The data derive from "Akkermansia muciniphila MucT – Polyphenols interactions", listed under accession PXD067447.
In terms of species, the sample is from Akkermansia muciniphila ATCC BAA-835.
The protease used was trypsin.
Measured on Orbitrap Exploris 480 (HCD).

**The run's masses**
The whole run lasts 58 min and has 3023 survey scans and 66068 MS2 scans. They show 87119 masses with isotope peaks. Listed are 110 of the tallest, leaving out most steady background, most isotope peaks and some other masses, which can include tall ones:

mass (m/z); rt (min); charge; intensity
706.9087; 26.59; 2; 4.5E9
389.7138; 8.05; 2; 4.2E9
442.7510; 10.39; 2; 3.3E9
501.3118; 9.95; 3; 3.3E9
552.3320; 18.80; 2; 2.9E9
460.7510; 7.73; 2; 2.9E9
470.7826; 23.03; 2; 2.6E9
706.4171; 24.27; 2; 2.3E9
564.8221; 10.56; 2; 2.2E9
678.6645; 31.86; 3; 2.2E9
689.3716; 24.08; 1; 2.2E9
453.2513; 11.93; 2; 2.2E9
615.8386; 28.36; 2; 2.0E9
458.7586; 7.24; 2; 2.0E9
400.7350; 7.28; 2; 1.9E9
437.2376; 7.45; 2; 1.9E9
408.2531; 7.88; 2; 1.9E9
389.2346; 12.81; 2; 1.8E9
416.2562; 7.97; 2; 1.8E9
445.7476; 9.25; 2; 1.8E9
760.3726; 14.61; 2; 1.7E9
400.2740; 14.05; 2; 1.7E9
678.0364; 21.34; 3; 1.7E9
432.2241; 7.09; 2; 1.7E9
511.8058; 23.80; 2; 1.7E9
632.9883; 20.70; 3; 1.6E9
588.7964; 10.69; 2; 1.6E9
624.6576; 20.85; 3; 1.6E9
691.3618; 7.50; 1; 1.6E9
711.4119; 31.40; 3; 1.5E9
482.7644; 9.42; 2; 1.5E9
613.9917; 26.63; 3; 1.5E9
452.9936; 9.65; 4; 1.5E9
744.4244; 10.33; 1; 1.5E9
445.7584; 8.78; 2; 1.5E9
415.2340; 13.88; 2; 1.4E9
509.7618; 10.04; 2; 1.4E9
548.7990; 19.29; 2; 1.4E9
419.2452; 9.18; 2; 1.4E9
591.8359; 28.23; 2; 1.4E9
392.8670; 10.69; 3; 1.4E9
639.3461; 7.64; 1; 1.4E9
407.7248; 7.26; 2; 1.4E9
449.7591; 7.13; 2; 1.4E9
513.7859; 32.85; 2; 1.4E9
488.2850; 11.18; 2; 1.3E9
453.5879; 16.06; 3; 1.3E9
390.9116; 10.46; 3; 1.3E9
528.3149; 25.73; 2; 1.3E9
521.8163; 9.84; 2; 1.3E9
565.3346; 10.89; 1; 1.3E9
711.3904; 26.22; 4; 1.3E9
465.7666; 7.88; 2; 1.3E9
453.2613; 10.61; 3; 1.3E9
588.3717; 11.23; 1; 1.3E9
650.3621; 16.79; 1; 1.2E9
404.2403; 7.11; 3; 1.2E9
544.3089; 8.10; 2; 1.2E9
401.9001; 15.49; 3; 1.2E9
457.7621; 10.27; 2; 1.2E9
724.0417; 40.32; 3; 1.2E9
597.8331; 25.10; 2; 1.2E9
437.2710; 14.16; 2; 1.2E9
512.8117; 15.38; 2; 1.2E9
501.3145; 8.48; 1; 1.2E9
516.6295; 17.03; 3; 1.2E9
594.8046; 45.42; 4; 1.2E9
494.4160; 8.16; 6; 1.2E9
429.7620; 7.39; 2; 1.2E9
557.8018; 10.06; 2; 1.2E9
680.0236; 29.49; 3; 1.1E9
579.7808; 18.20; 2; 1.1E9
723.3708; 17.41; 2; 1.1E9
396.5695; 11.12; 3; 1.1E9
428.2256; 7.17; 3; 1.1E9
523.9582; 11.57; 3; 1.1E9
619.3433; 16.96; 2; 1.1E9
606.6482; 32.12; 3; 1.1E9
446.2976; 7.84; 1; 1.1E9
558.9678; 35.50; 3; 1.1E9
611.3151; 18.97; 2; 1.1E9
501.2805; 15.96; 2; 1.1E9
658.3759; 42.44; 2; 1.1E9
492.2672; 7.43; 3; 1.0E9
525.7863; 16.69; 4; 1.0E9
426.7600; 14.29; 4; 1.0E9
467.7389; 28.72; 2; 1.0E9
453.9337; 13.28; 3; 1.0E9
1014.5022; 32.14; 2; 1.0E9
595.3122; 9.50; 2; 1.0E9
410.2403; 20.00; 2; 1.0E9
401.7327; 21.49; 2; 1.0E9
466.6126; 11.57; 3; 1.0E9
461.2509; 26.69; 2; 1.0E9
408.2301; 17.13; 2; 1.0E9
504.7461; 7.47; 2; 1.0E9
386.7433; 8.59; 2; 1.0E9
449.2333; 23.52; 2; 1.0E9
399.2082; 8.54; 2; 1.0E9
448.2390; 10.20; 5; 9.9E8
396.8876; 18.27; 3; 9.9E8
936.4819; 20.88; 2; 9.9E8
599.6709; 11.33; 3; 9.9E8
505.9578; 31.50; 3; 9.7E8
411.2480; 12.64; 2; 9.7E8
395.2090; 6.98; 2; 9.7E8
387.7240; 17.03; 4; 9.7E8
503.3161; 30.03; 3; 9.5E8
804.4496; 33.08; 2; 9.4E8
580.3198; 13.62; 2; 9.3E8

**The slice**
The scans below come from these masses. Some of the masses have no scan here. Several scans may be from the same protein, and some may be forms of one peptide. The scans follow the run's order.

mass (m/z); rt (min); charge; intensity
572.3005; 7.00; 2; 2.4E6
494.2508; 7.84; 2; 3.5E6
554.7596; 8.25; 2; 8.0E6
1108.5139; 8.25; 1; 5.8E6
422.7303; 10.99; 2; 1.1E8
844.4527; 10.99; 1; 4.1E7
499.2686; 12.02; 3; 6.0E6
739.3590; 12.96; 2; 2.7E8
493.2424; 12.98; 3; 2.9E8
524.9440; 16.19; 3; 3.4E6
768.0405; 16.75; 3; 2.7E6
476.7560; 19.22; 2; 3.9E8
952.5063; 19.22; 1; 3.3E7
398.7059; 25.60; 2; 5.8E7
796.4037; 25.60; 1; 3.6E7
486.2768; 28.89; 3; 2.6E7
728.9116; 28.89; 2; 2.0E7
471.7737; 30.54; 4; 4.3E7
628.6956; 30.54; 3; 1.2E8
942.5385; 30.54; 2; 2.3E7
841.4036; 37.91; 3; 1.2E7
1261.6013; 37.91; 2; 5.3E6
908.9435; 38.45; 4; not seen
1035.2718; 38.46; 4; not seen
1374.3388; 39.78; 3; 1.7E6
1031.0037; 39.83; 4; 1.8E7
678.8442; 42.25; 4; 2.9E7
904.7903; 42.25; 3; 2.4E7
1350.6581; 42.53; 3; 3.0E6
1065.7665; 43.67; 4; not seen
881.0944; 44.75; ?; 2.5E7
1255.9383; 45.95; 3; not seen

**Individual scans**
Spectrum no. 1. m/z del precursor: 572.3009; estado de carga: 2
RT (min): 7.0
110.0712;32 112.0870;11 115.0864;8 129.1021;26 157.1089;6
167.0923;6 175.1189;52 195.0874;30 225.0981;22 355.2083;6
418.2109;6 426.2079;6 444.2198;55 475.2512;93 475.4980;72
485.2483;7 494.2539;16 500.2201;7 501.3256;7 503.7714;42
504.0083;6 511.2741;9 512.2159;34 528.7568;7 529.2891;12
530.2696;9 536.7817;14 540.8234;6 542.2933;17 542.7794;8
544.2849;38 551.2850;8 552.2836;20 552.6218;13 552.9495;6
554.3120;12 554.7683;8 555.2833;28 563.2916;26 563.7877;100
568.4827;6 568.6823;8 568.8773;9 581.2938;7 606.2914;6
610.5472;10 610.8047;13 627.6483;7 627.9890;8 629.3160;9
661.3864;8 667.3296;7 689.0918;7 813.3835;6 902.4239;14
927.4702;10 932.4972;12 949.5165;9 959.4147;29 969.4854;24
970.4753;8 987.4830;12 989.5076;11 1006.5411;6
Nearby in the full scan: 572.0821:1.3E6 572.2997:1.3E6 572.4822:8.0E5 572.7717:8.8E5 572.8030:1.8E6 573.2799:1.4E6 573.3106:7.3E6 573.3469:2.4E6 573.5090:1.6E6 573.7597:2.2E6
Ions assigned:
m/z 110.07: imm H
m/z 112.09: imm R-NH3
m/z 157.11: y1-H2O
m/z 167.09: a2
m/z 175.12: y1
m/z 195.09: b2
m/z 485.25: b8++
m/z 503.77: y8++
m/z 563.29: precursor-H2O++
m/z 563.79: precursor-NH3++
m/z 661.39: y5-NH3
m/z 813.38: b7
m/z 932.50: y7-NH3
m/z 949.52: y7
m/z 969.49: b8
m/z 989.51: y8-NH3
m/z 1006.54: y8
Hits:
  HGPC(+71.04)PLHRR - 45%

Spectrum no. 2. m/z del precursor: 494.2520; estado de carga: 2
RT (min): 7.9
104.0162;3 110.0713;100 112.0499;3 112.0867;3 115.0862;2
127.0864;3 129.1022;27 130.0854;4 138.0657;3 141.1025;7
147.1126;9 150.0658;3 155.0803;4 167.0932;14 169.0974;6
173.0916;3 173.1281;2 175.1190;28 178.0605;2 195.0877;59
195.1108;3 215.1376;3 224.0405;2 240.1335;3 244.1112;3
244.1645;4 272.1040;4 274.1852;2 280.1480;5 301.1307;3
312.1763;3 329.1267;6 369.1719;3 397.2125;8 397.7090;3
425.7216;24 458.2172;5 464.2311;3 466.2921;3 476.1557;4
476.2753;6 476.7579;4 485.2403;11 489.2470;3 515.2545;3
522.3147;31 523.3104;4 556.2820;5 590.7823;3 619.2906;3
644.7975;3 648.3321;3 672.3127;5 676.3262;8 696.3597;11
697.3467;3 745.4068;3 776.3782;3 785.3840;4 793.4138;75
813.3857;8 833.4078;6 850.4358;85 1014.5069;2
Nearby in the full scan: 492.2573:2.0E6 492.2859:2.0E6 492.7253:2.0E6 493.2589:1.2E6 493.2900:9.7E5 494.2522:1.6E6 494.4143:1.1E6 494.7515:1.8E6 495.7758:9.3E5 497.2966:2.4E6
Ions assigned:
m/z 110.07: imm H
m/z 112.09: imm R-NH3
m/z 127.09: int. GP-CO
m/z 155.08: int. GP
m/z 167.09: a2
m/z 175.12: y1
m/z 195.09: b2
m/z 244.11: int. PC(+71.04)-CO
m/z 272.10: int. PC(+71.04)
m/z 312.18: y2
m/z 329.13: int. GPC(+71.04)
m/z 397.21: y6++
m/z 425.72: y7++
m/z 485.24: precursor-H2O++
m/z 522.31: y4
m/z 648.33: a6
m/z 676.33: b6
m/z 696.36: y5
m/z 785.38: a7
m/z 793.41: y6
m/z 813.39: b7
m/z 833.41: y7-NH3
m/z 850.44: y7
Hits:
  HGPC(+71.04)PLHR - 90%

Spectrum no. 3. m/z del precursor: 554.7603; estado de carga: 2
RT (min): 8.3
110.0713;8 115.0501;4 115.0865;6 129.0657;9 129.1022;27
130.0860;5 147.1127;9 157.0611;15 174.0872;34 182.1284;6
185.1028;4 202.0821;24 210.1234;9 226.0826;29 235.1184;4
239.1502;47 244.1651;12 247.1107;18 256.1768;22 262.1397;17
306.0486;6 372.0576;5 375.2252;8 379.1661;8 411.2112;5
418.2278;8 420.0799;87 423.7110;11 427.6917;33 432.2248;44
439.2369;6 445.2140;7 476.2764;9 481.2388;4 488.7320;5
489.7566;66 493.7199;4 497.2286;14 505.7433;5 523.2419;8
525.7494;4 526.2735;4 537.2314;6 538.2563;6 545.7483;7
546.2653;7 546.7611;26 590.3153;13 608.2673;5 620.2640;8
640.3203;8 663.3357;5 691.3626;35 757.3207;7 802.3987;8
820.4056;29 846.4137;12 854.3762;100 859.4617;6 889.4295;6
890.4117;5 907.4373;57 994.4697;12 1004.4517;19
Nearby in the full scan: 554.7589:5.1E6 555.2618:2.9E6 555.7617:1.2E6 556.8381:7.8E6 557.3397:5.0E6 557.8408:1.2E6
Ions assigned:
m/z 129.10: y1-H2O
m/z 130.09: y1-NH3
m/z 147.11: y1
m/z 174.09: a2
m/z 202.08: b2
m/z 262.14: y2
m/z 375.23: y3
m/z 445.21: y8-H2O++
m/z 476.28: y4
m/z 488.73: y9-H2O++
m/z 590.32: y5
m/z 691.36: y6
m/z 802.40: y7-H2O
m/z 820.41: y7
m/z 889.43: y8-H2O
m/z 890.41: y8-NH3
m/z 907.44: y8
m/z 994.47: y9
Hits:
  NSSETNTLDK - 99%

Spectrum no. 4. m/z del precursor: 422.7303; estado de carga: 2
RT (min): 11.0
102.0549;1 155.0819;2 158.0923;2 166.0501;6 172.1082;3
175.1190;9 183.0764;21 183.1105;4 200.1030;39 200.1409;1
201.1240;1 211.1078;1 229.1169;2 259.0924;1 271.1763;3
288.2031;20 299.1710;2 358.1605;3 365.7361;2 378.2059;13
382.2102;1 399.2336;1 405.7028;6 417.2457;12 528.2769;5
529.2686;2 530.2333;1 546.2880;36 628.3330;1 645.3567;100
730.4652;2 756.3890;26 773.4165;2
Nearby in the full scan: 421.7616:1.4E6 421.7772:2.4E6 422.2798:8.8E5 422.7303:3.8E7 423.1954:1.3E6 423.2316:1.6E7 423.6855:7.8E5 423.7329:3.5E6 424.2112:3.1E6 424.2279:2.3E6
Ions assigned:
m/z 102.05: imm E
m/z 158.09: y1-NH3
m/z 172.11: a2
m/z 175.12: y1
m/z 183.08: b2-NH3
m/z 200.10: b2
m/z 201.12: int. VE-CO
m/z 211.11: int. VE-H2O
m/z 229.12: int. VE
m/z 259.09: int. EE
m/z 271.18: a3
m/z 288.20: y2
m/z 299.17: b3
m/z 358.16: int. VEE
m/z 378.21: y6-H2O++
m/z 399.23: y3-H2O
m/z 417.25: y3
m/z 528.28: y4-H2O
m/z 546.29: y4
m/z 628.33: y5-NH3
m/z 645.36: y5
m/z 756.39: y6-NH3
m/z 773.42: y6
Hits:
  AQVEEIR - 99%

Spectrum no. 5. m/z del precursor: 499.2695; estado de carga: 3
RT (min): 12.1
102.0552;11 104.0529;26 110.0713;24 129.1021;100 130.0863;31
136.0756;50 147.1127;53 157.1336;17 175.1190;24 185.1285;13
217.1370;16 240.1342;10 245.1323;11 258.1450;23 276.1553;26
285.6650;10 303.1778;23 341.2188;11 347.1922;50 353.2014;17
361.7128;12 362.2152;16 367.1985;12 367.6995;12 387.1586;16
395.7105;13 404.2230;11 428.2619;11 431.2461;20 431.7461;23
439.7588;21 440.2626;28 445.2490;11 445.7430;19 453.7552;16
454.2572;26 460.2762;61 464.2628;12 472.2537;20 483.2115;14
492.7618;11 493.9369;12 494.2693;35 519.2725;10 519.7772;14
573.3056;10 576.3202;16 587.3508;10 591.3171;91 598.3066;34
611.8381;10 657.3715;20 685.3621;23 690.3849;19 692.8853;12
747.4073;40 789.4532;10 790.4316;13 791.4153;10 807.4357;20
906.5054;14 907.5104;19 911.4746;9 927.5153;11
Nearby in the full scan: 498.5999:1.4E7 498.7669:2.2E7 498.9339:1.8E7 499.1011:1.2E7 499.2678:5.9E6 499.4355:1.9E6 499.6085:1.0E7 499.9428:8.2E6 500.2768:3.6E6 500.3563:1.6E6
Ions assigned:
m/z 102.06: a1
m/z 104.05: imm M
m/z 129.10: y1-H2O
m/z 130.09: y1-NH3
m/z 136.08: imm Y
m/z 147.11: y1
m/z 258.15: y2-H2O
m/z 276.16: y2
m/z 367.20: y6++
m/z 519.27: b4
Hits:
  EILYMIGLLC(+71.04)EK - 30%

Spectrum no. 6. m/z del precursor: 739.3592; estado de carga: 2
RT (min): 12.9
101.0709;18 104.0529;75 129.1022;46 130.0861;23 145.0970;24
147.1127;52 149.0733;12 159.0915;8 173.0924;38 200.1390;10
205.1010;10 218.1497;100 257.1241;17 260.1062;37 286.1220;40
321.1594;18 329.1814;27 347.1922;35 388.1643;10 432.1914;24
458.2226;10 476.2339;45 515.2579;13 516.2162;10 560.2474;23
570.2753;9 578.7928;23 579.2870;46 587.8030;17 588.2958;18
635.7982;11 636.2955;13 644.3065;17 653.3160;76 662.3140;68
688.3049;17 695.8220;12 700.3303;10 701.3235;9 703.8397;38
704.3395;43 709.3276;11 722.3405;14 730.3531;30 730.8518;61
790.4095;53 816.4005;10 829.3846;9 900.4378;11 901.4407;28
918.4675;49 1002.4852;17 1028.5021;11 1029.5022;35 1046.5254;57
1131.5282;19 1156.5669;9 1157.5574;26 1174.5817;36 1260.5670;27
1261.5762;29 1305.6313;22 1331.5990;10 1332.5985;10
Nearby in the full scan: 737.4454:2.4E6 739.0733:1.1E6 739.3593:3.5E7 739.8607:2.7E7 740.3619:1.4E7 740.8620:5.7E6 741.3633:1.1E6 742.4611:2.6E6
Ions assigned:
m/z 101.07: imm Q
m/z 104.05: imm M
m/z 129.10: y1-H2O
m/z 130.09: y1-NH3
m/z 145.10: a2
m/z 147.11: y1
m/z 159.09: imm W
m/z 173.09: b2
m/z 200.14: y2-H2O
m/z 218.15: y2
m/z 257.12: int. QQ
m/z 260.11: int. MQ
m/z 286.12: b3-H2O
m/z 329.18: y3-H2O
m/z 347.19: y3
m/z 388.16: int. MQQ
m/z 432.19: b4
m/z 458.22: y4-H2O
m/z 476.23: y4
m/z 515.26: y8-NH3++
m/z 560.25: b5
m/z 578.79: y9-H2O++
m/z 579.29: y9-NH3++
m/z 644.31: y5-H2O
m/z 653.32: y10++
m/z 662.31: y5
m/z 688.30: b6
m/z 703.84: y11++
m/z 704.34: y11++ isotope
m/z 730.35: precursor-H2O++
m/z 730.85: precursor-NH3++
m/z 790.41: y6
m/z 816.40: b7
m/z 901.44: y7-NH3
m/z 918.47: y7
m/z 1002.49: b8
m/z 1029.50: y8-NH3
m/z 1046.53: y8
m/z 1131.53: b9
m/z 1156.57: y9-H2O
m/z 1157.56: y9-NH3
m/z 1174.58: y9
m/z 1260.57: b10
m/z 1261.58: b10 isotope
m/z 1305.63: y10
m/z 1331.60: b11
m/z 1332.60: b11 isotope
Hits:
  ATMQQQKWEEAK - 99%

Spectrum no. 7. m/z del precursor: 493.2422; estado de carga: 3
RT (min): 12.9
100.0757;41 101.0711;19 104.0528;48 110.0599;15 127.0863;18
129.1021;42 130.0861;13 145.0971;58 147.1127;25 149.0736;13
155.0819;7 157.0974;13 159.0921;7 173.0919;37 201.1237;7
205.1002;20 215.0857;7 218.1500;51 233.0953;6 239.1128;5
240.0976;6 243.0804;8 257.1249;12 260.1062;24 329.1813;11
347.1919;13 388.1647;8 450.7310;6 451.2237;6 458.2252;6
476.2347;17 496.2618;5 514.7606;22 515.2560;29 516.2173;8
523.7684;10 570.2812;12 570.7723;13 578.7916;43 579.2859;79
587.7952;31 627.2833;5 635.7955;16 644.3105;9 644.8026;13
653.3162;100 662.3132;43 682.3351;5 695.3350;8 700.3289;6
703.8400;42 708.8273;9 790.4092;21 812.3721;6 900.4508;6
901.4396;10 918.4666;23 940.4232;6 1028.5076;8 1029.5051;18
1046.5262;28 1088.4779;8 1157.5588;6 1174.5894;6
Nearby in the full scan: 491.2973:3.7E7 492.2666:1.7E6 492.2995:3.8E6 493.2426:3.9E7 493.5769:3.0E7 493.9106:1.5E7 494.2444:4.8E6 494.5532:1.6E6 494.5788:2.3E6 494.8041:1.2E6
The same neutral mass as scan 6, at another charge and at about the same time. The peaks in common include that scan's y4, y5, y6, y7, y8, y9, y10++ and y11++.
Ions assigned:
m/z 101.07: imm Q
m/z 104.05: imm M
m/z 129.10: y1-H2O
m/z 130.09: y1-NH3
m/z 145.10: a2
m/z 147.11: y1
m/z 155.08: b2-H2O
m/z 159.09: imm W
m/z 173.09: b2
m/z 201.12: y2-NH3
m/z 205.10: int. TM-CO
m/z 215.09: int. TM-H2O
m/z 218.15: y2
m/z 233.10: int. TM
m/z 257.12: int. QQ
m/z 260.11: int. MQ
m/z 329.18: y3-H2O
m/z 347.19: y3
m/z 388.16: int. MQQ
m/z 450.73: y7-H2O++
m/z 451.22: y7-NH3++
m/z 458.23: y4-H2O
m/z 476.23: y4
m/z 514.76: y8-H2O++
m/z 515.26: y8-NH3++
m/z 523.77: y8++
m/z 578.79: y9-H2O++
m/z 579.29: y9-NH3++
m/z 587.80: y9++
m/z 644.80: y10-NH3++
m/z 653.32: y10++
m/z 662.31: y5
m/z 703.84: y11++
m/z 790.41: y6
m/z 900.45: y7-H2O
m/z 901.44: y7-NH3
m/z 918.47: y7
m/z 1028.51: y8-H2O
m/z 1029.51: y8-NH3
m/z 1046.53: y8
m/z 1157.56: y9-NH3
m/z 1174.59: y9
Hits:
  ATMQQQKWEEAK - 99%

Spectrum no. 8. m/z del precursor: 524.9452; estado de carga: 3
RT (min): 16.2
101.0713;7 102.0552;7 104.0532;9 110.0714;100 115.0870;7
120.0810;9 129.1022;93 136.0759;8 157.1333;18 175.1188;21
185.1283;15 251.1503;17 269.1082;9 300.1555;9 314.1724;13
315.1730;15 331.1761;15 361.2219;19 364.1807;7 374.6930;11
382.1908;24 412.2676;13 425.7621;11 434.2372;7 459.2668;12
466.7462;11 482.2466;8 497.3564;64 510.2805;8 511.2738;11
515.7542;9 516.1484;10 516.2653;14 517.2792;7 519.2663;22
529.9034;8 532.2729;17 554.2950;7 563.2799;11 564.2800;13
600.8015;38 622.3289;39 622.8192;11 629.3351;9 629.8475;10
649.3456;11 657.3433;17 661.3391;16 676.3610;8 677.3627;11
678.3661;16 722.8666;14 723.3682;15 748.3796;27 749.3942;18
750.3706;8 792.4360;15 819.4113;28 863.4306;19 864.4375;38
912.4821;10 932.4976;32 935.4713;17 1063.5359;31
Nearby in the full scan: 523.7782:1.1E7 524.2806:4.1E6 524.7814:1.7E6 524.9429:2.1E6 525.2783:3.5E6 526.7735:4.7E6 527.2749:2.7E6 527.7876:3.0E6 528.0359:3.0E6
Ions assigned:
m/z 104.05: imm M
m/z 110.07: imm H
m/z 136.08: imm Y
m/z 175.12: y1
m/z 251.15: int. LH
m/z 269.11: int. HM
m/z 331.18: y5++
m/z 361.22: y3
m/z 374.69: y6++
m/z 382.19: int. MLH
m/z 466.75: y8++
m/z 482.25: y12+++
m/z 510.28: b4
m/z 516.27: b9-H2O++
m/z 519.27: precursor-NH3+++
m/z 532.27: y9++
m/z 600.80: y10++
m/z 657.34: y11++
m/z 661.34: y5
m/z 722.87: y12++
m/z 723.37: y12++ isotope
m/z 748.38: y6
m/z 819.41: y7
m/z 912.48: b8
m/z 932.50: y8
m/z 1063.54: y9
Hits:
  KMLHMLASHYVSR - 99%
Further peaks fit a co-eluting peptide: LADALESTAR, charge 2, m/z 523.78; its peaks: b2 185.13, b3 300.16, y4 434.24, y5 563.28, y6 676.36

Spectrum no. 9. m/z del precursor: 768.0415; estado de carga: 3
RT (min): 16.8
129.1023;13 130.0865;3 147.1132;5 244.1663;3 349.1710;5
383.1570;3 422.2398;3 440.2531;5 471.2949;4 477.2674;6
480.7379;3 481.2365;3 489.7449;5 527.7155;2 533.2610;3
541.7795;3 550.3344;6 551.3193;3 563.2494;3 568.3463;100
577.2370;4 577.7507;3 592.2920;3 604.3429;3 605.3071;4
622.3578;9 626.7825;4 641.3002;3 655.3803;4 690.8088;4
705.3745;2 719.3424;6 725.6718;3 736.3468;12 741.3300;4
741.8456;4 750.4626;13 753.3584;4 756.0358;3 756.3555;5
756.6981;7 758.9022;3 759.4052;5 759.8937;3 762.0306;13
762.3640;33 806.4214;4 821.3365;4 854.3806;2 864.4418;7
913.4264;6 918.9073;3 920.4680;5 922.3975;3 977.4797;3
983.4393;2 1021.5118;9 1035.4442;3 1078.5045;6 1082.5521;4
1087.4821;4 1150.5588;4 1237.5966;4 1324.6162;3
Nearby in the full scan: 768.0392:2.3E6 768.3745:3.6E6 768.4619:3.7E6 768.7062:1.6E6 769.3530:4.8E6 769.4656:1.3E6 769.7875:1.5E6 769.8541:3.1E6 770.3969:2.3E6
Ions assigned:
m/z 129.10: y1-H2O
m/z 130.09: y1-NH3
m/z 147.11: y1
m/z 349.17: y3
m/z 477.27: y4
m/z 480.74: b8-H2O++
m/z 481.24: b8-NH3++
m/z 489.74: b8++
m/z 533.26: b9++
m/z 592.29: y5
m/z 605.31: b5
m/z 641.30: b11++
m/z 705.37: y6
m/z 736.35: b6
m/z 762.03: precursor-H2O+++
m/z 762.36: precursor-NH3+++
m/z 806.42: y7
m/z 864.44: b7
m/z 913.43: b16++
m/z 920.47: y8
m/z 977.48: b17++
m/z 1021.51: y9
m/z 1078.50: b19++
m/z 1150.56: y10
m/z 1237.60: y11
m/z 1324.62: y12
Hits:
  SFRDVMKNSSETNTLDKSDK - 99%

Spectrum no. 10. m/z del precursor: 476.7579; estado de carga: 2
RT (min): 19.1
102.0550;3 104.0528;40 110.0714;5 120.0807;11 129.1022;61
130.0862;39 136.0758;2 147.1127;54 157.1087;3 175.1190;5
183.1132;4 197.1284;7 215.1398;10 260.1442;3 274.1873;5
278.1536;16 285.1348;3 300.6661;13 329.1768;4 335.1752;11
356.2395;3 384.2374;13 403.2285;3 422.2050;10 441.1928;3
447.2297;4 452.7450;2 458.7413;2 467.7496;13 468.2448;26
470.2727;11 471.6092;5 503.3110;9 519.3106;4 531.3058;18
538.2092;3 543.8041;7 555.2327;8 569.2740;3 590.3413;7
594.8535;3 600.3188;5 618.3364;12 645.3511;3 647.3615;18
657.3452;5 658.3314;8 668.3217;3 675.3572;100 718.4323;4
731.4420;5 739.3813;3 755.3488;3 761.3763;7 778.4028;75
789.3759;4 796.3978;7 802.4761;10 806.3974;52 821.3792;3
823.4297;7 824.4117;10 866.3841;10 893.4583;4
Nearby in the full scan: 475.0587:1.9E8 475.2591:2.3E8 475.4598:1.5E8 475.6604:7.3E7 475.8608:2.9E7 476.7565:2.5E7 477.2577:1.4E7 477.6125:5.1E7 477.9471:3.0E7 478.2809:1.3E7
Ions assigned:
m/z 104.05: imm M
m/z 120.08: imm F
m/z 129.10: y1-H2O
m/z 130.09: y1-NH3
m/z 147.11: y1
m/z 260.14: y2-H2O
m/z 278.15: y2
m/z 300.67: b6-H2O++
m/z 329.18: b7-H2O++
m/z 335.18: y3
m/z 356.24: a4
m/z 384.24: b4
m/z 422.21: y4
m/z 467.75: precursor-H2O++
m/z 468.24: precursor-NH3++
m/z 503.31: a5
m/z 531.31: b5
m/z 569.27: y5
m/z 590.34: a6
m/z 618.34: b6
m/z 647.36: a7
m/z 657.35: b7-H2O
m/z 658.33: b7-NH3
m/z 675.36: b7
m/z 739.38: y7
m/z 778.40: a8
m/z 789.38: b8-NH3
m/z 796.40: y8
m/z 806.40: b8
Hits:
  RGGLFSGMK - 99%

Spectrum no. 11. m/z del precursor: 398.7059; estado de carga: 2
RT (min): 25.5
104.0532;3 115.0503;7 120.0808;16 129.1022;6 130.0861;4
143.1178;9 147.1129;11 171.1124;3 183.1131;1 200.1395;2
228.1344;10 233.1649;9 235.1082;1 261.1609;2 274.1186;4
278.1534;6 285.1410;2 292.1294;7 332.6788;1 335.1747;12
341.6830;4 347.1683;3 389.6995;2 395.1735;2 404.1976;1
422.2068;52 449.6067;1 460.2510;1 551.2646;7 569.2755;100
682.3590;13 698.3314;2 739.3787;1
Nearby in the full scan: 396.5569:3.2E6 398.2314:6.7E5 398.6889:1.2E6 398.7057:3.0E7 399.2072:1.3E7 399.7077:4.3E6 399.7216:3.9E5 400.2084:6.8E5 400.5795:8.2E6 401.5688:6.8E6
Relative to scan 10, this peptide measures about 156.10 Da lighter. Shared peaks include that scan's y1, y2, y3, y4, y5 and y7. Moved by the same mass: scan 10's b4 to 228.13 (b3 here).
Ions assigned:
m/z 104.05: imm M
m/z 115.05: b2
m/z 120.08: imm F
m/z 129.10: y1-H2O
m/z 130.09: y1-NH3
m/z 143.12: int. GL-CO
m/z 147.11: y1
m/z 171.11: int. GL
m/z 200.14: a3
m/z 228.13: b3
m/z 233.16: int. LF-CO
m/z 235.11: int. FS
m/z 261.16: int. LF
m/z 274.12: int. FSG-H2O
m/z 278.15: y2
m/z 285.14: y5++
m/z 292.13: int. FSG
m/z 332.68: y6-H2O++
m/z 335.17: y3
m/z 341.68: y6++
m/z 389.70: precursor-H2O++
m/z 404.20: y4-H2O
m/z 422.21: y4
m/z 551.26: y5-H2O
m/z 569.28: y5
m/z 682.36: y6
m/z 739.38: y7
Hits:
  GGLFSGMK - 99%

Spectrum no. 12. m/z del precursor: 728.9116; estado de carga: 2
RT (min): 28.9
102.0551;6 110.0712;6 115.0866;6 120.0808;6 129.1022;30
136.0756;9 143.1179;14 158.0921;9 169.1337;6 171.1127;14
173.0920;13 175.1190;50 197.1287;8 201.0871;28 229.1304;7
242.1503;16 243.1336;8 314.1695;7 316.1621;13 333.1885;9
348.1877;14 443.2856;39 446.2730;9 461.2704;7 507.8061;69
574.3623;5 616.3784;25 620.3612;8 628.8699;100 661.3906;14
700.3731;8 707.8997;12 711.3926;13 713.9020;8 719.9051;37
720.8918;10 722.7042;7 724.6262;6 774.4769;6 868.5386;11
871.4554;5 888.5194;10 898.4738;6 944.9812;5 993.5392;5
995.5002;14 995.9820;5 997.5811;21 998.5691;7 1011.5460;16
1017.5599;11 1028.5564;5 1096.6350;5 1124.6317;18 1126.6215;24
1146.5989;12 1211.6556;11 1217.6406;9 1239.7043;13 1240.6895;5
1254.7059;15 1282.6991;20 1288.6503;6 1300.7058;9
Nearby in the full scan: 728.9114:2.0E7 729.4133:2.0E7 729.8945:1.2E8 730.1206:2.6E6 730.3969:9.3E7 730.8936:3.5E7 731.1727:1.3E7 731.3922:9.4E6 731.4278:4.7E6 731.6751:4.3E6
Ions assigned:
m/z 102.06: imm E
m/z 143.12: int. LG-CO
m/z 158.09: y1-NH3
m/z 171.11: int. LG
m/z 173.09: a2
m/z 175.12: y1
m/z 201.09: b2
m/z 229.13: y2-NH3
m/z 243.13: int. EL
m/z 314.17: b3
m/z 316.16: y3-NH3
m/z 333.19: y3
m/z 443.29: y8++
m/z 446.27: y4
m/z 507.81: y9++
m/z 616.38: y6
m/z 620.36: y11-NH3++
m/z 628.87: y11++
m/z 719.91: precursor-H2O++
m/z 868.54: y8-NH3
m/z 993.54: b9-H2O
m/z 997.58: y9-NH3
m/z 1011.55: b9
m/z 1096.64: a10
m/z 1124.63: b10
m/z 1126.62: y10-NH3
m/z 1211.66: b11
m/z 1239.70: y11-NH3
m/z 1254.71: a12
m/z 1282.70: b12
Hits:
  AELEERLGLLSAR - 99%

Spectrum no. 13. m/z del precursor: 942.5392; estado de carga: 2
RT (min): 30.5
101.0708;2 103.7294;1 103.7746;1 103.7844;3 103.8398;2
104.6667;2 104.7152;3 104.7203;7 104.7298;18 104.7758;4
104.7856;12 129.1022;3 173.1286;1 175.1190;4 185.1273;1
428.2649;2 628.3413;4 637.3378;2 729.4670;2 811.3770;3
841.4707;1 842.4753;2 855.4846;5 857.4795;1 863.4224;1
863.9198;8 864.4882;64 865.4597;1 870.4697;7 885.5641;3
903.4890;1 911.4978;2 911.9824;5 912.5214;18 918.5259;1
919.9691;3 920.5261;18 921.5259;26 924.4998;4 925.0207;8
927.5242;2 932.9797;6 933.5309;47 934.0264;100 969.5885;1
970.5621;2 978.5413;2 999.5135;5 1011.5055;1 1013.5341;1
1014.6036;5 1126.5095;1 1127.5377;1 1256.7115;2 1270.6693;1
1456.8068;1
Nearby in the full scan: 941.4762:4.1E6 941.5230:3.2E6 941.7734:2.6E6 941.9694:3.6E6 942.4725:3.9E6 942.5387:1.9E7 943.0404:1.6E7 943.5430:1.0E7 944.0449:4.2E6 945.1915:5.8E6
Ions assigned:
m/z 175.12: y1
m/z 428.26: b4
m/z 628.34: b6
m/z 729.47: y7
m/z 842.48: a8
m/z 855.48: b16++
m/z 857.48: y15++
m/z 870.47: b8
m/z 885.56: y8
m/z 933.53: precursor-H2O++
m/z 934.03: precursor-NH3++
m/z 999.51: b9
m/z 1014.60: y9
m/z 1256.71: y11
m/z 1456.81: y13
Hits:
  GLTRAELEERLGLLSAR - 90%

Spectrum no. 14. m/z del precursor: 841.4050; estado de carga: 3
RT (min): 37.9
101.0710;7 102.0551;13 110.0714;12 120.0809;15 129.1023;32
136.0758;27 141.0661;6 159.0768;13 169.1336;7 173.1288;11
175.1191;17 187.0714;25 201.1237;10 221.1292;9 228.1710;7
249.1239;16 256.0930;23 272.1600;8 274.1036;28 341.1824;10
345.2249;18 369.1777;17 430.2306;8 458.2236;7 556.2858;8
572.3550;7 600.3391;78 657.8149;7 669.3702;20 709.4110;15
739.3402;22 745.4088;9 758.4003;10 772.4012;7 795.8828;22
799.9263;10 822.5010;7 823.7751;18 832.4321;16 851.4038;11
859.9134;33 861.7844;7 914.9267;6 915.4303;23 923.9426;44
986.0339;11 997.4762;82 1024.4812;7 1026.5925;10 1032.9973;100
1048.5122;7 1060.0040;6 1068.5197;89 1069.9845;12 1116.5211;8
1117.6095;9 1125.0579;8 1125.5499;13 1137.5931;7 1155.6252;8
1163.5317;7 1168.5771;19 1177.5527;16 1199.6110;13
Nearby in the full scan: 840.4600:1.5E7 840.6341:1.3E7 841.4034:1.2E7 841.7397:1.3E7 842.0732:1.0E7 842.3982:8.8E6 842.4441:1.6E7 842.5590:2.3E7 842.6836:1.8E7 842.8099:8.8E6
Ions assigned:
m/z 101.07: imm Q
m/z 102.06: imm E
m/z 120.08: imm F
m/z 136.08: imm Y
m/z 159.08: a2
m/z 173.13: int. SL-CO
m/z 175.12: y1
m/z 187.07: b2
m/z 201.12: int. SL
m/z 256.09: b3-H2O
m/z 272.16: int. SLA
m/z 274.10: b3
m/z 345.22: y3
m/z 369.18: b4-H2O
m/z 430.23: a5
m/z 458.22: b5
m/z 657.81: y11++
m/z 739.34: y12++
m/z 795.88: y13++
m/z 851.40: y14-NH3++
m/z 859.91: y14++
m/z 914.93: y15-H2O++
m/z 915.43: b9-NH3
m/z 923.94: y15++
m/z 997.48: y16++
m/z 1024.48: y17-NH3++
m/z 1033.00: y17++
m/z 1060.00: y18-NH3++
m/z 1068.52: y18++
m/z 1125.06: y19++
m/z 1125.55: y19++ isotope
m/z 1168.58: y20++
Hits:
  GESLAAFQQIYDAEYGYRDVAR - 99%
Further peaks fit a co-eluting peptide: RSPQSLYSEEIATMEGGHEELYNQNDAEGFIHLNGLR, charge 5, m/z 841.80; its peaks: b5 556.29, y5 572.36, b6 669.37, y6 709.41, y7 822.50, b7 832.43, y9 1026.59, b9 1048.51, y10 1155.63, b10 1177.55

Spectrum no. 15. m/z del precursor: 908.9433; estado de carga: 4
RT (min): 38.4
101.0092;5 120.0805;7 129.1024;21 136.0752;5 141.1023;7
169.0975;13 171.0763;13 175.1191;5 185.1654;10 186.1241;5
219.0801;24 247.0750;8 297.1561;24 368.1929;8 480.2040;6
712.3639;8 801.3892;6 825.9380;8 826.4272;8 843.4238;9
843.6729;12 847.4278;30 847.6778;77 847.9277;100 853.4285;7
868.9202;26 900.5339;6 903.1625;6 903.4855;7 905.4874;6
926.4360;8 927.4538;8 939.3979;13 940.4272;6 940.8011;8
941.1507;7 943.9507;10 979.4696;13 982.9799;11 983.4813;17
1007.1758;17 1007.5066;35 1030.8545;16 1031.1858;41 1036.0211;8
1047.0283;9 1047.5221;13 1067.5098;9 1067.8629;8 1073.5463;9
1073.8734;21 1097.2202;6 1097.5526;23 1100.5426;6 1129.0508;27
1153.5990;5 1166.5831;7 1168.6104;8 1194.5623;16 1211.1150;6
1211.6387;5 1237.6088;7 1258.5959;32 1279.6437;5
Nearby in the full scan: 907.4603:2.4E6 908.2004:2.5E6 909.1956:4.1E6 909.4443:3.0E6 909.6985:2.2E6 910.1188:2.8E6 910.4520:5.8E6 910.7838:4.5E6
Ions assigned:
m/z 136.08: imm Y
m/z 175.12: y1
m/z 219.08: a2
m/z 247.08: b2
m/z 297.16: int. PAQ
m/z 368.19: int. PAQA
m/z 480.20: y4
m/z 712.36: y13++
m/z 847.43: y31++++
m/z 847.68: y31++++ isotope
m/z 847.93: y31++++ 2nd isotope
m/z 868.92: y16++
m/z 926.44: y17++
m/z 939.40: y8
m/z 982.98: y18++
m/z 983.48: y26+++
m/z 1007.18: y27+++
m/z 1007.51: y27+++ isotope
m/z 1030.85: y28+++
m/z 1031.19: y28+++ isotope
m/z 1047.03: y19++
m/z 1047.52: y19++ isotope
m/z 1067.51: y9
m/z 1073.55: y29+++
m/z 1073.87: y29+++ isotope
m/z 1097.22: y30+++
m/z 1166.58: y10
m/z 1237.61: y11
Hits:
  DMPAQAAEVYHDLVKLDPTDSVAVKSEKDCMAR - 99%

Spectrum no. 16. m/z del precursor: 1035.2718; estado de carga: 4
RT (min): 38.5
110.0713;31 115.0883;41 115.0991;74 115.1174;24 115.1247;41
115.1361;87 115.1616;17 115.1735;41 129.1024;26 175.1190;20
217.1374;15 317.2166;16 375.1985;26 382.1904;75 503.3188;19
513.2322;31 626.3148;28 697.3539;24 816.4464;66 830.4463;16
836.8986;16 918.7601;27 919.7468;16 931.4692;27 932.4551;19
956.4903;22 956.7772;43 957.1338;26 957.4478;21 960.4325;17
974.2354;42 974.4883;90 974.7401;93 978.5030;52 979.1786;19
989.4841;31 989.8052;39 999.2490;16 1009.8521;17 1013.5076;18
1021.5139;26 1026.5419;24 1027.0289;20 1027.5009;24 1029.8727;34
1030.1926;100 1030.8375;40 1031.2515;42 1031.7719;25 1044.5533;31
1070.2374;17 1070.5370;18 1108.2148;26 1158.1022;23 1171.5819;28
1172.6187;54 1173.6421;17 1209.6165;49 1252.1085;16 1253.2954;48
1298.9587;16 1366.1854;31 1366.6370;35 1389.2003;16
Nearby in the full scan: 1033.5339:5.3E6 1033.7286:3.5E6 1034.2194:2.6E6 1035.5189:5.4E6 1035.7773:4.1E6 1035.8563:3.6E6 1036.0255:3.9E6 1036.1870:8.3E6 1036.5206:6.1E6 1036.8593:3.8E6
Ions assigned:
m/z 110.07: imm H
m/z 129.10: y1-H2O
m/z 217.14: a2
m/z 317.22: y3
m/z 382.19: b3
m/z 503.32: y5
m/z 513.23: b4
m/z 626.31: b5
m/z 697.35: b6
m/z 816.45: y8
m/z 836.90: b14++
m/z 918.76: b24+++
m/z 931.47: y9
m/z 974.24: y35++++
m/z 974.49: y35++++ isotope
m/z 974.74: y35++++ 2nd isotope
m/z 989.48: b26+++
m/z 1026.54: y10-H2O
m/z 1044.55: y10
m/z 1108.21: b29+++
m/z 1171.58: y32+++
Hits:
  MLHMLASHYVSRDMPAQAAEVYHDLVKLDPTDSVAVK - 90%

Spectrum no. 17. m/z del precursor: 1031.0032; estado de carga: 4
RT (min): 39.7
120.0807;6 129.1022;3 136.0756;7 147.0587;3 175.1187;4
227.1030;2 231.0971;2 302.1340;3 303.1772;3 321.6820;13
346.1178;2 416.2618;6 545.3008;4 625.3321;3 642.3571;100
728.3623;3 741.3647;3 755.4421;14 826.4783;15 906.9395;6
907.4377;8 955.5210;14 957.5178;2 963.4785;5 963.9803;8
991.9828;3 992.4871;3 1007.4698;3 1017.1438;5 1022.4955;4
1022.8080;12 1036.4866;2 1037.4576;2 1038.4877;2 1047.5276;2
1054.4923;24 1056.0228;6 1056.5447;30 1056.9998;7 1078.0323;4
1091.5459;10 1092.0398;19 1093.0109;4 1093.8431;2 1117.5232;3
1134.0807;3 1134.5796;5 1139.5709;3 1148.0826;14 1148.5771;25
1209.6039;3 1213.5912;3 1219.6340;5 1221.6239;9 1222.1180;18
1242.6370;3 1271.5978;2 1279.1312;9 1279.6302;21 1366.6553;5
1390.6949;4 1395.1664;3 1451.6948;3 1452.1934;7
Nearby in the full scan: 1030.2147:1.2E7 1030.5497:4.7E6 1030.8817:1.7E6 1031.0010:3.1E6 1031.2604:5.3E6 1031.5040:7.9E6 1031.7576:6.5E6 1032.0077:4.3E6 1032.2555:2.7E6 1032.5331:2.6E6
Ions assigned:
m/z 120.08: imm F
m/z 136.08: imm Y
m/z 175.12: y1
m/z 227.10: int. PE
m/z 231.10: int. TE
m/z 302.13: int. TEA
m/z 303.18: y2
m/z 321.68: y5++
m/z 346.12: int. C(+71.04)GN
m/z 416.26: y3
m/z 545.30: y4
m/z 625.33: y5-NH3
m/z 642.36: y5
m/z 741.36: b6
m/z 755.44: y6
m/z 826.48: y7
m/z 906.94: b15++
m/z 907.44: b15++ isotope
m/z 955.52: y8
m/z 963.48: b16++
m/z 963.98: b16++ isotope
m/z 991.98: b17++
m/z 992.49: b17++ isotope
m/z 1022.50: b26+++
m/z 1036.49: b9-H2O
m/z 1037.46: b9-NH3
m/z 1054.49: b9
m/z 1056.02: b18++
m/z 1091.55: b19++
m/z 1092.04: b19++ isotope
m/z 1139.57: b20-NH3++
m/z 1148.08: b20++
m/z 1148.58: b20++ isotope
m/z 1219.63: y10
m/z 1221.62: b21++
m/z 1222.12: b21++ isotope
m/z 1279.13: b22++
m/z 1279.63: y33+++
m/z 1390.69: y12
m/z 1451.69: b25++
m/z 1452.19: b25++ isotope
Hits:
  QRVENNPTDPQTRFELGQALFDC(+71.04)GNYTEAIPELQR - 90%

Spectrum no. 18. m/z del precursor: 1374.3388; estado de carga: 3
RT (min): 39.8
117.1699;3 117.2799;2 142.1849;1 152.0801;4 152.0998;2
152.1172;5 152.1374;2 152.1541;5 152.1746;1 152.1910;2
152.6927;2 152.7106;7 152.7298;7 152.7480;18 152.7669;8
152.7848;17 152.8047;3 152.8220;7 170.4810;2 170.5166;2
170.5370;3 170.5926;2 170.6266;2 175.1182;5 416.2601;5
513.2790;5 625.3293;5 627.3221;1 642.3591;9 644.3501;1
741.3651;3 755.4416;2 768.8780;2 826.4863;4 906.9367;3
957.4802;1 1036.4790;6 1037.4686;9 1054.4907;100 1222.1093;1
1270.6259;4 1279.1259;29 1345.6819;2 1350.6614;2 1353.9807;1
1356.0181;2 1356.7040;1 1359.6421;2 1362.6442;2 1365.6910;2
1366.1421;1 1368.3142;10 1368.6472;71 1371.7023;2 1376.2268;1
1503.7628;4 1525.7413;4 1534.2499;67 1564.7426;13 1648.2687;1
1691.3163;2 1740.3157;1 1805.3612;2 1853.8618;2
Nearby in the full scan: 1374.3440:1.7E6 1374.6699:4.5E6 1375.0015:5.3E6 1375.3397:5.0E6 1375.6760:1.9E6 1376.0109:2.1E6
Ions assigned:
m/z 175.12: y1
m/z 416.26: y3
m/z 513.28: b4
m/z 625.33: y5-NH3
m/z 627.32: b5
m/z 642.36: y5
m/z 741.37: b6
m/z 755.44: y6
m/z 768.88: b13++
m/z 826.49: y7
m/z 906.94: b15++
m/z 1036.48: b9-H2O
m/z 1037.47: b9-NH3
m/z 1054.49: b9
m/z 1279.13: b22++
m/z 1362.64: b12-H2O
m/z 1366.14: b23++
m/z 1368.31: precursor-H2O+++
m/z 1368.65: precursor-NH3+++
m/z 1525.74: y26-NH3++
m/z 1534.25: y26++
m/z 1564.74: y13
m/z 1648.27: b28++
m/z 1740.32: b30++
Hits:
  QRVENNPTDPQTRFELGQALFDC(+71.04)GNYTEAIPELQR - 40%

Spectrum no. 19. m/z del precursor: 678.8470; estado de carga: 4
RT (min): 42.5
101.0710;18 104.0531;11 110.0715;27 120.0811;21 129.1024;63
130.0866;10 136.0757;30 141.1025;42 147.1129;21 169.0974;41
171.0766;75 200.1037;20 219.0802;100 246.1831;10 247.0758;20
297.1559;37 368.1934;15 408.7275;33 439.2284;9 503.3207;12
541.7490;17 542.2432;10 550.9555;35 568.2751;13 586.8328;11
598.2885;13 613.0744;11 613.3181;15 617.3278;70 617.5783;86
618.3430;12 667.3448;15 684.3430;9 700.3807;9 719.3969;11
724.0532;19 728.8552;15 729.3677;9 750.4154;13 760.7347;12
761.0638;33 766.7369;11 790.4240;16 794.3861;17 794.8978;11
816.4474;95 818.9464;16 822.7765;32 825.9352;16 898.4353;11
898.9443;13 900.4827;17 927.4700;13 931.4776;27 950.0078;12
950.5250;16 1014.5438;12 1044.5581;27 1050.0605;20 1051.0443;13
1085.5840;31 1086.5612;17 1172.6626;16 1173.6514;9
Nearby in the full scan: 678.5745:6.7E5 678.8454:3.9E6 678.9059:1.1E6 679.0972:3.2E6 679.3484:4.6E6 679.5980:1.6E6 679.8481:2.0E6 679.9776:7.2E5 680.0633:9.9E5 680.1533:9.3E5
Relative to scan 15, the neutral mass is about 920.39 Da lighter. Shared peaks include that scan's b2. Moved by the same mass, divided by the ion's charge: scan 15's y16++ to 408.73 (y8++ here), y19++ to 586.83 (y11++ here), y27+++ to 700.38 (y19+++ here), y28+++ to 724.05 (y20+++ here), y29+++ to 766.74 (y21+++ here).
Ions assigned:
m/z 101.07: imm Q
m/z 104.05: imm M
m/z 110.07: imm H
m/z 129.10: y1-H2O
m/z 130.09: y1-NH3
m/z 136.08: imm Y
m/z 141.10: int. PA-CO
m/z 147.11: y1
m/z 169.10: int. PA
m/z 200.10: int. AQ
m/z 219.08: a2
m/z 246.18: y2
m/z 247.08: b2
m/z 297.16: int. PAQ
m/z 368.19: int. PAQA
m/z 408.73: y8++
m/z 439.23: int. PAQAA
m/z 503.32: y5
m/z 568.28: int. PAQAAE
m/z 586.83: y11++
m/z 617.33: y23++++
m/z 617.58: y23++++ isotope
m/z 618.34: y6
m/z 700.38: y19+++
m/z 719.40: y7
m/z 724.05: y20+++
m/z 750.42: y14++
m/z 766.74: y21+++
m/z 790.42: y22+++
m/z 816.45: y8
m/z 818.95: y15++
m/z 822.78: y23+++
m/z 900.48: y16++
m/z 931.48: y9
m/z 950.01: y17++
m/z 1014.54: y18++
m/z 1044.56: y10
m/z 1050.06: y19++
m/z 1085.58: y20++
m/z 1172.66: y11
Hits:
  DMPAQAAEVYHDLVKLDPTDSVAVK - 99%

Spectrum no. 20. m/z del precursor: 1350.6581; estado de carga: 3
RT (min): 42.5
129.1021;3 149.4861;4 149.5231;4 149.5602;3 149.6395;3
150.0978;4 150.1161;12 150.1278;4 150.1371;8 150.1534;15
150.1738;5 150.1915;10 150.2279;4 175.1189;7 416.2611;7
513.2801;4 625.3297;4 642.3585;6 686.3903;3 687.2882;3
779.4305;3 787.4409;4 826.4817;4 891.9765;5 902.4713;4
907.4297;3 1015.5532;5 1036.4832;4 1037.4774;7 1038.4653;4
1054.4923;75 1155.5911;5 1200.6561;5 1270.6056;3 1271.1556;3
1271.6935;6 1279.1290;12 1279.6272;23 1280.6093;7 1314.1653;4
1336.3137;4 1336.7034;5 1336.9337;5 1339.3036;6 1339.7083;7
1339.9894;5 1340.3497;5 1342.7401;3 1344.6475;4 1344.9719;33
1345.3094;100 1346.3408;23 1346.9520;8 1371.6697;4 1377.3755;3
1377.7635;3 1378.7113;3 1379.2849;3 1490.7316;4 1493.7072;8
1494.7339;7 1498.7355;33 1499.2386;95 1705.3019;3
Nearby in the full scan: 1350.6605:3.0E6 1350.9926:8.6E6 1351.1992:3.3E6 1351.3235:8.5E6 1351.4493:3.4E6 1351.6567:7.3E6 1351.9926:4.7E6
Against scan 17, this peptide measures about 71.03 Da lighter. Recurring here: scan 17's b9, b22++, y1, y3, y5 and y7.
Ions assigned:
m/z 175.12: y1
m/z 416.26: y3
m/z 513.28: b4
m/z 625.33: y5-NH3
m/z 642.36: y5
m/z 826.48: y7
m/z 1036.48: b9-H2O
m/z 1037.48: b9-NH3
m/z 1054.49: b9
m/z 1270.61: b22-NH3++
m/z 1279.13: b22++
m/z 1279.63: b22++ isotope
m/z 1344.65: precursor-H2O+++
m/z 1344.97: precursor-NH3+++
m/z 1345.31: precursor-NH3+++ isotope
m/z 1493.71: y13
m/z 1498.74: y26++
m/z 1499.24: y26++ isotope
Hits:
  QRVENNPTDPQTRFELGQALFDCGNYTEAIPELQR - 60%

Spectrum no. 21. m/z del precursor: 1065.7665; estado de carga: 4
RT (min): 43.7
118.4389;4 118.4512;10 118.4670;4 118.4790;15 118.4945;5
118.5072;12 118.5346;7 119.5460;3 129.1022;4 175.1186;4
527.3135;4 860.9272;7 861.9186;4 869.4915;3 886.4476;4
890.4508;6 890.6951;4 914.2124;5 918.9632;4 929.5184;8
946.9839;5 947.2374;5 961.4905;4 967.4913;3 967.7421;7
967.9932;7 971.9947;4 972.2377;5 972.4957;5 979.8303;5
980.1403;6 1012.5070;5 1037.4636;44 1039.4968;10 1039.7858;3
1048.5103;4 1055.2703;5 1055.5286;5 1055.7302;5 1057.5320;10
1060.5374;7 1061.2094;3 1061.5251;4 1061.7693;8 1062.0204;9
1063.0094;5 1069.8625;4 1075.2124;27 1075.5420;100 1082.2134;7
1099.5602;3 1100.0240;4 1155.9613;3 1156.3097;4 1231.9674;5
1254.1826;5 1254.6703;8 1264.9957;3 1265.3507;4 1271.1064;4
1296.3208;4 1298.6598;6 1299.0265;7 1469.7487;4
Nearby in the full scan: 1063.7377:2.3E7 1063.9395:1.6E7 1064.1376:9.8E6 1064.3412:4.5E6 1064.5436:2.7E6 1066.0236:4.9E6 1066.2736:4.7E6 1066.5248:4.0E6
Ions assigned:
m/z 175.12: y1
m/z 527.31: y9++
m/z 860.93: y15++
m/z 869.49: y7
m/z 1037.46: b9
m/z 1039.50: y18-H2O++
m/z 1048.51: y18++
m/z 1061.53: precursor-NH3++++
m/z 1061.77: precursor-NH3++++ isotope
m/z 1062.02: precursor-NH3++++ 2nd isotope
m/z 1075.21: y28+++
m/z 1075.54: y28+++ isotope
Hits:
  (-17.03)-QRVENNPTDPQTRFELGQALFDCGNYTEAIPELQRAR - 60%

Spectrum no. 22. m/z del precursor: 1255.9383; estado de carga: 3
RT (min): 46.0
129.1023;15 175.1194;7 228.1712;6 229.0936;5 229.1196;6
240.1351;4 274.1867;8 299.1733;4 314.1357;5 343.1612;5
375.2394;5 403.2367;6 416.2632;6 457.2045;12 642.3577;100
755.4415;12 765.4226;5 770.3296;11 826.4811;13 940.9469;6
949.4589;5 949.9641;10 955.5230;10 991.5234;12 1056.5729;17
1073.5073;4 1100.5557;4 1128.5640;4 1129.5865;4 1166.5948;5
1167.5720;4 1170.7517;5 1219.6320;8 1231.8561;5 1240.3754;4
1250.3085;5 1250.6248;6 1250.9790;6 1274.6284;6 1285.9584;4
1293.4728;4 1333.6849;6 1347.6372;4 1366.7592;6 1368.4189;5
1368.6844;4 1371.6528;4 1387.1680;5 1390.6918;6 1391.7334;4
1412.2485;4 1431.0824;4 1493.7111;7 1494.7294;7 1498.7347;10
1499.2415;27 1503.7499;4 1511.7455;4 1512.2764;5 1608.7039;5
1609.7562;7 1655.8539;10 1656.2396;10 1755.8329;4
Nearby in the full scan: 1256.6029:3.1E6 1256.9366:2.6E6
Against scan 17, this peptide measures about 355.19 Da lighter. Shared peaks include that scan's y1, y3, y5, y6, y7, y8, y10 and y12.
Ions assigned:
m/z 175.12: y1
m/z 229.09: int. NN
m/z 229.12: b2
m/z 299.17: int. LGQ
m/z 314.14: int. PTD
m/z 343.16: b3
m/z 416.26: y3
m/z 457.20: b4
m/z 642.36: y5
m/z 755.44: y6
m/z 770.33: b7
m/z 826.48: y7
m/z 940.95: b17-NH3++
m/z 949.46: b17++
m/z 949.96: b17++ isotope
m/z 955.52: y8
m/z 1056.57: y9
m/z 1219.63: y10
m/z 1333.68: y11
m/z 1390.69: y12
m/z 1493.71: y13
m/z 1498.73: y26++
m/z 1499.24: y26++ isotope
Hits:
  VENNPTDPQTRFELGQALFDCGNYTEAIPELQR - 99%

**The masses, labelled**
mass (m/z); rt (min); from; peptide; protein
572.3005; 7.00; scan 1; HGPC(+71.04)PLHRR (only a guess); rnhB, if the peptide is right
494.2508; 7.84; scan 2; HGPC(+71.04)PLHR; rnhB
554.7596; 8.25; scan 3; NSSETNTLDK; Tetratricopeptide repeat protein (B2UKZ2)
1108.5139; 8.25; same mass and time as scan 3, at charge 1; NSSETNTLDK; Tetratricopeptide repeat protein (B2UKZ2)
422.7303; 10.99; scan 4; AQVEEIR; Tetratricopeptide repeat protein (B2UKZ2)
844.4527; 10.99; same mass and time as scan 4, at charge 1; AQVEEIR; Tetratricopeptide repeat protein (B2UKZ2)
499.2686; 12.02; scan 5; EILYMIGLLC(+71.04)EK (only a guess); Tetratricopeptide repeat protein (B2UKZ2), if the peptide is right
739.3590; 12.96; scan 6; ATMQQQKWEEAK; Tetratricopeptide repeat protein (B2UKZ2)
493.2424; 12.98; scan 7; ATMQQQKWEEAK; Tetratricopeptide repeat protein (B2UKZ2)
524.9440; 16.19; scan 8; KMLHMLASHYVSR; Tetratricopeptide repeat protein (B2UKZ2)
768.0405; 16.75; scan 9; SFRDVMKNSSETNTLDKSDK; Tetratricopeptide repeat protein (B2UKZ2)
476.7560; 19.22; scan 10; RGGLFSGMK; Tetratricopeptide repeat protein (B2UKZ2)
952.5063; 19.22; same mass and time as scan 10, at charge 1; RGGLFSGMK; Tetratricopeptide repeat protein (B2UKZ2)
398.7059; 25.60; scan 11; GGLFSGMK; Tetratricopeptide repeat protein (B2UKZ2)
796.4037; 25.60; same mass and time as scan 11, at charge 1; GGLFSGMK; Tetratricopeptide repeat protein (B2UKZ2)
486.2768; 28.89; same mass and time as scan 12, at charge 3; AELEERLGLLSAR; Tetratricopeptide repeat protein (B2UKZ2)
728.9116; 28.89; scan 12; AELEERLGLLSAR; Tetratricopeptide repeat protein (B2UKZ2)
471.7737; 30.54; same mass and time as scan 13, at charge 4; GLTRAELEERLGLLSAR; Tetratricopeptide repeat protein (B2UKZ2)
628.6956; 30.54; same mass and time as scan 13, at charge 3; GLTRAELEERLGLLSAR; Tetratricopeptide repeat protein (B2UKZ2)
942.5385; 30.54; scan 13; GLTRAELEERLGLLSAR; Tetratricopeptide repeat protein (B2UKZ2)
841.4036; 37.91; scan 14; GESLAAFQQIYDAEYGYRDVAR; Tetratricopeptide repeat protein (B2UKZ2)
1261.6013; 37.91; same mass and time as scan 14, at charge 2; GESLAAFQQIYDAEYGYRDVAR; Tetratricopeptide repeat protein (B2UKZ2)
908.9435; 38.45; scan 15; DMPAQAAEVYHDLVKLDPTDSVAVKSEKDCMAR; Tetratricopeptide repeat protein (B2UKZ2)
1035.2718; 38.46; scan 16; MLHMLASHYVSRDMPAQAAEVYHDLVKLDPTDSVAVK; Tetratricopeptide repeat protein (B2UKZ2)
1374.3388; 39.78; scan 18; QRVENNPTDPQTRFELGQALFDC(+71.04)GNYTEAIPELQR (only a guess); Tetratricopeptide repeat protein (B2UKZ2), if the peptide is right
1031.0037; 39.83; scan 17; QRVENNPTDPQTRFELGQALFDC(+71.04)GNYTEAIPELQR; Tetratricopeptide repeat protein (B2UKZ2)
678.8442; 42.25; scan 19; DMPAQAAEVYHDLVKLDPTDSVAVK; Tetratricopeptide repeat protein (B2UKZ2)
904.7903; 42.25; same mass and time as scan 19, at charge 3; DMPAQAAEVYHDLVKLDPTDSVAVK; Tetratricopeptide repeat protein (B2UKZ2)
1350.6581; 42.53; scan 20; QRVENNPTDPQTRFELGQALFDCGNYTEAIPELQR (uncertain); Tetratricopeptide repeat protein (B2UKZ2), if the peptide is right
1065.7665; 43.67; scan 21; (-17.03)-QRVENNPTDPQTRFELGQALFDCGNYTEAIPELQRAR (uncertain); Tetratricopeptide repeat protein (B2UKZ2), if the peptide is right
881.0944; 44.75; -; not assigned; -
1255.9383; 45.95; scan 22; VENNPTDPQTRFELGQALFDCGNYTEAIPELQR; Tetratricopeptide repeat protein (B2UKZ2)

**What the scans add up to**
- Scans 3, 4, 6, 7, 8, 9, 10, 11, 12, 13, 14, 15, 16, 17, 19 and 22: 15 peptides of Tetratricopeptide repeat protein (Amuc_1443, B2UKZ2). These scans cover residues 67-75, 141-218, 220-236, 294-300, 333-367 and 431-452 of its 460 residues. Scans 5, 18, 20 and 21 may belong here too.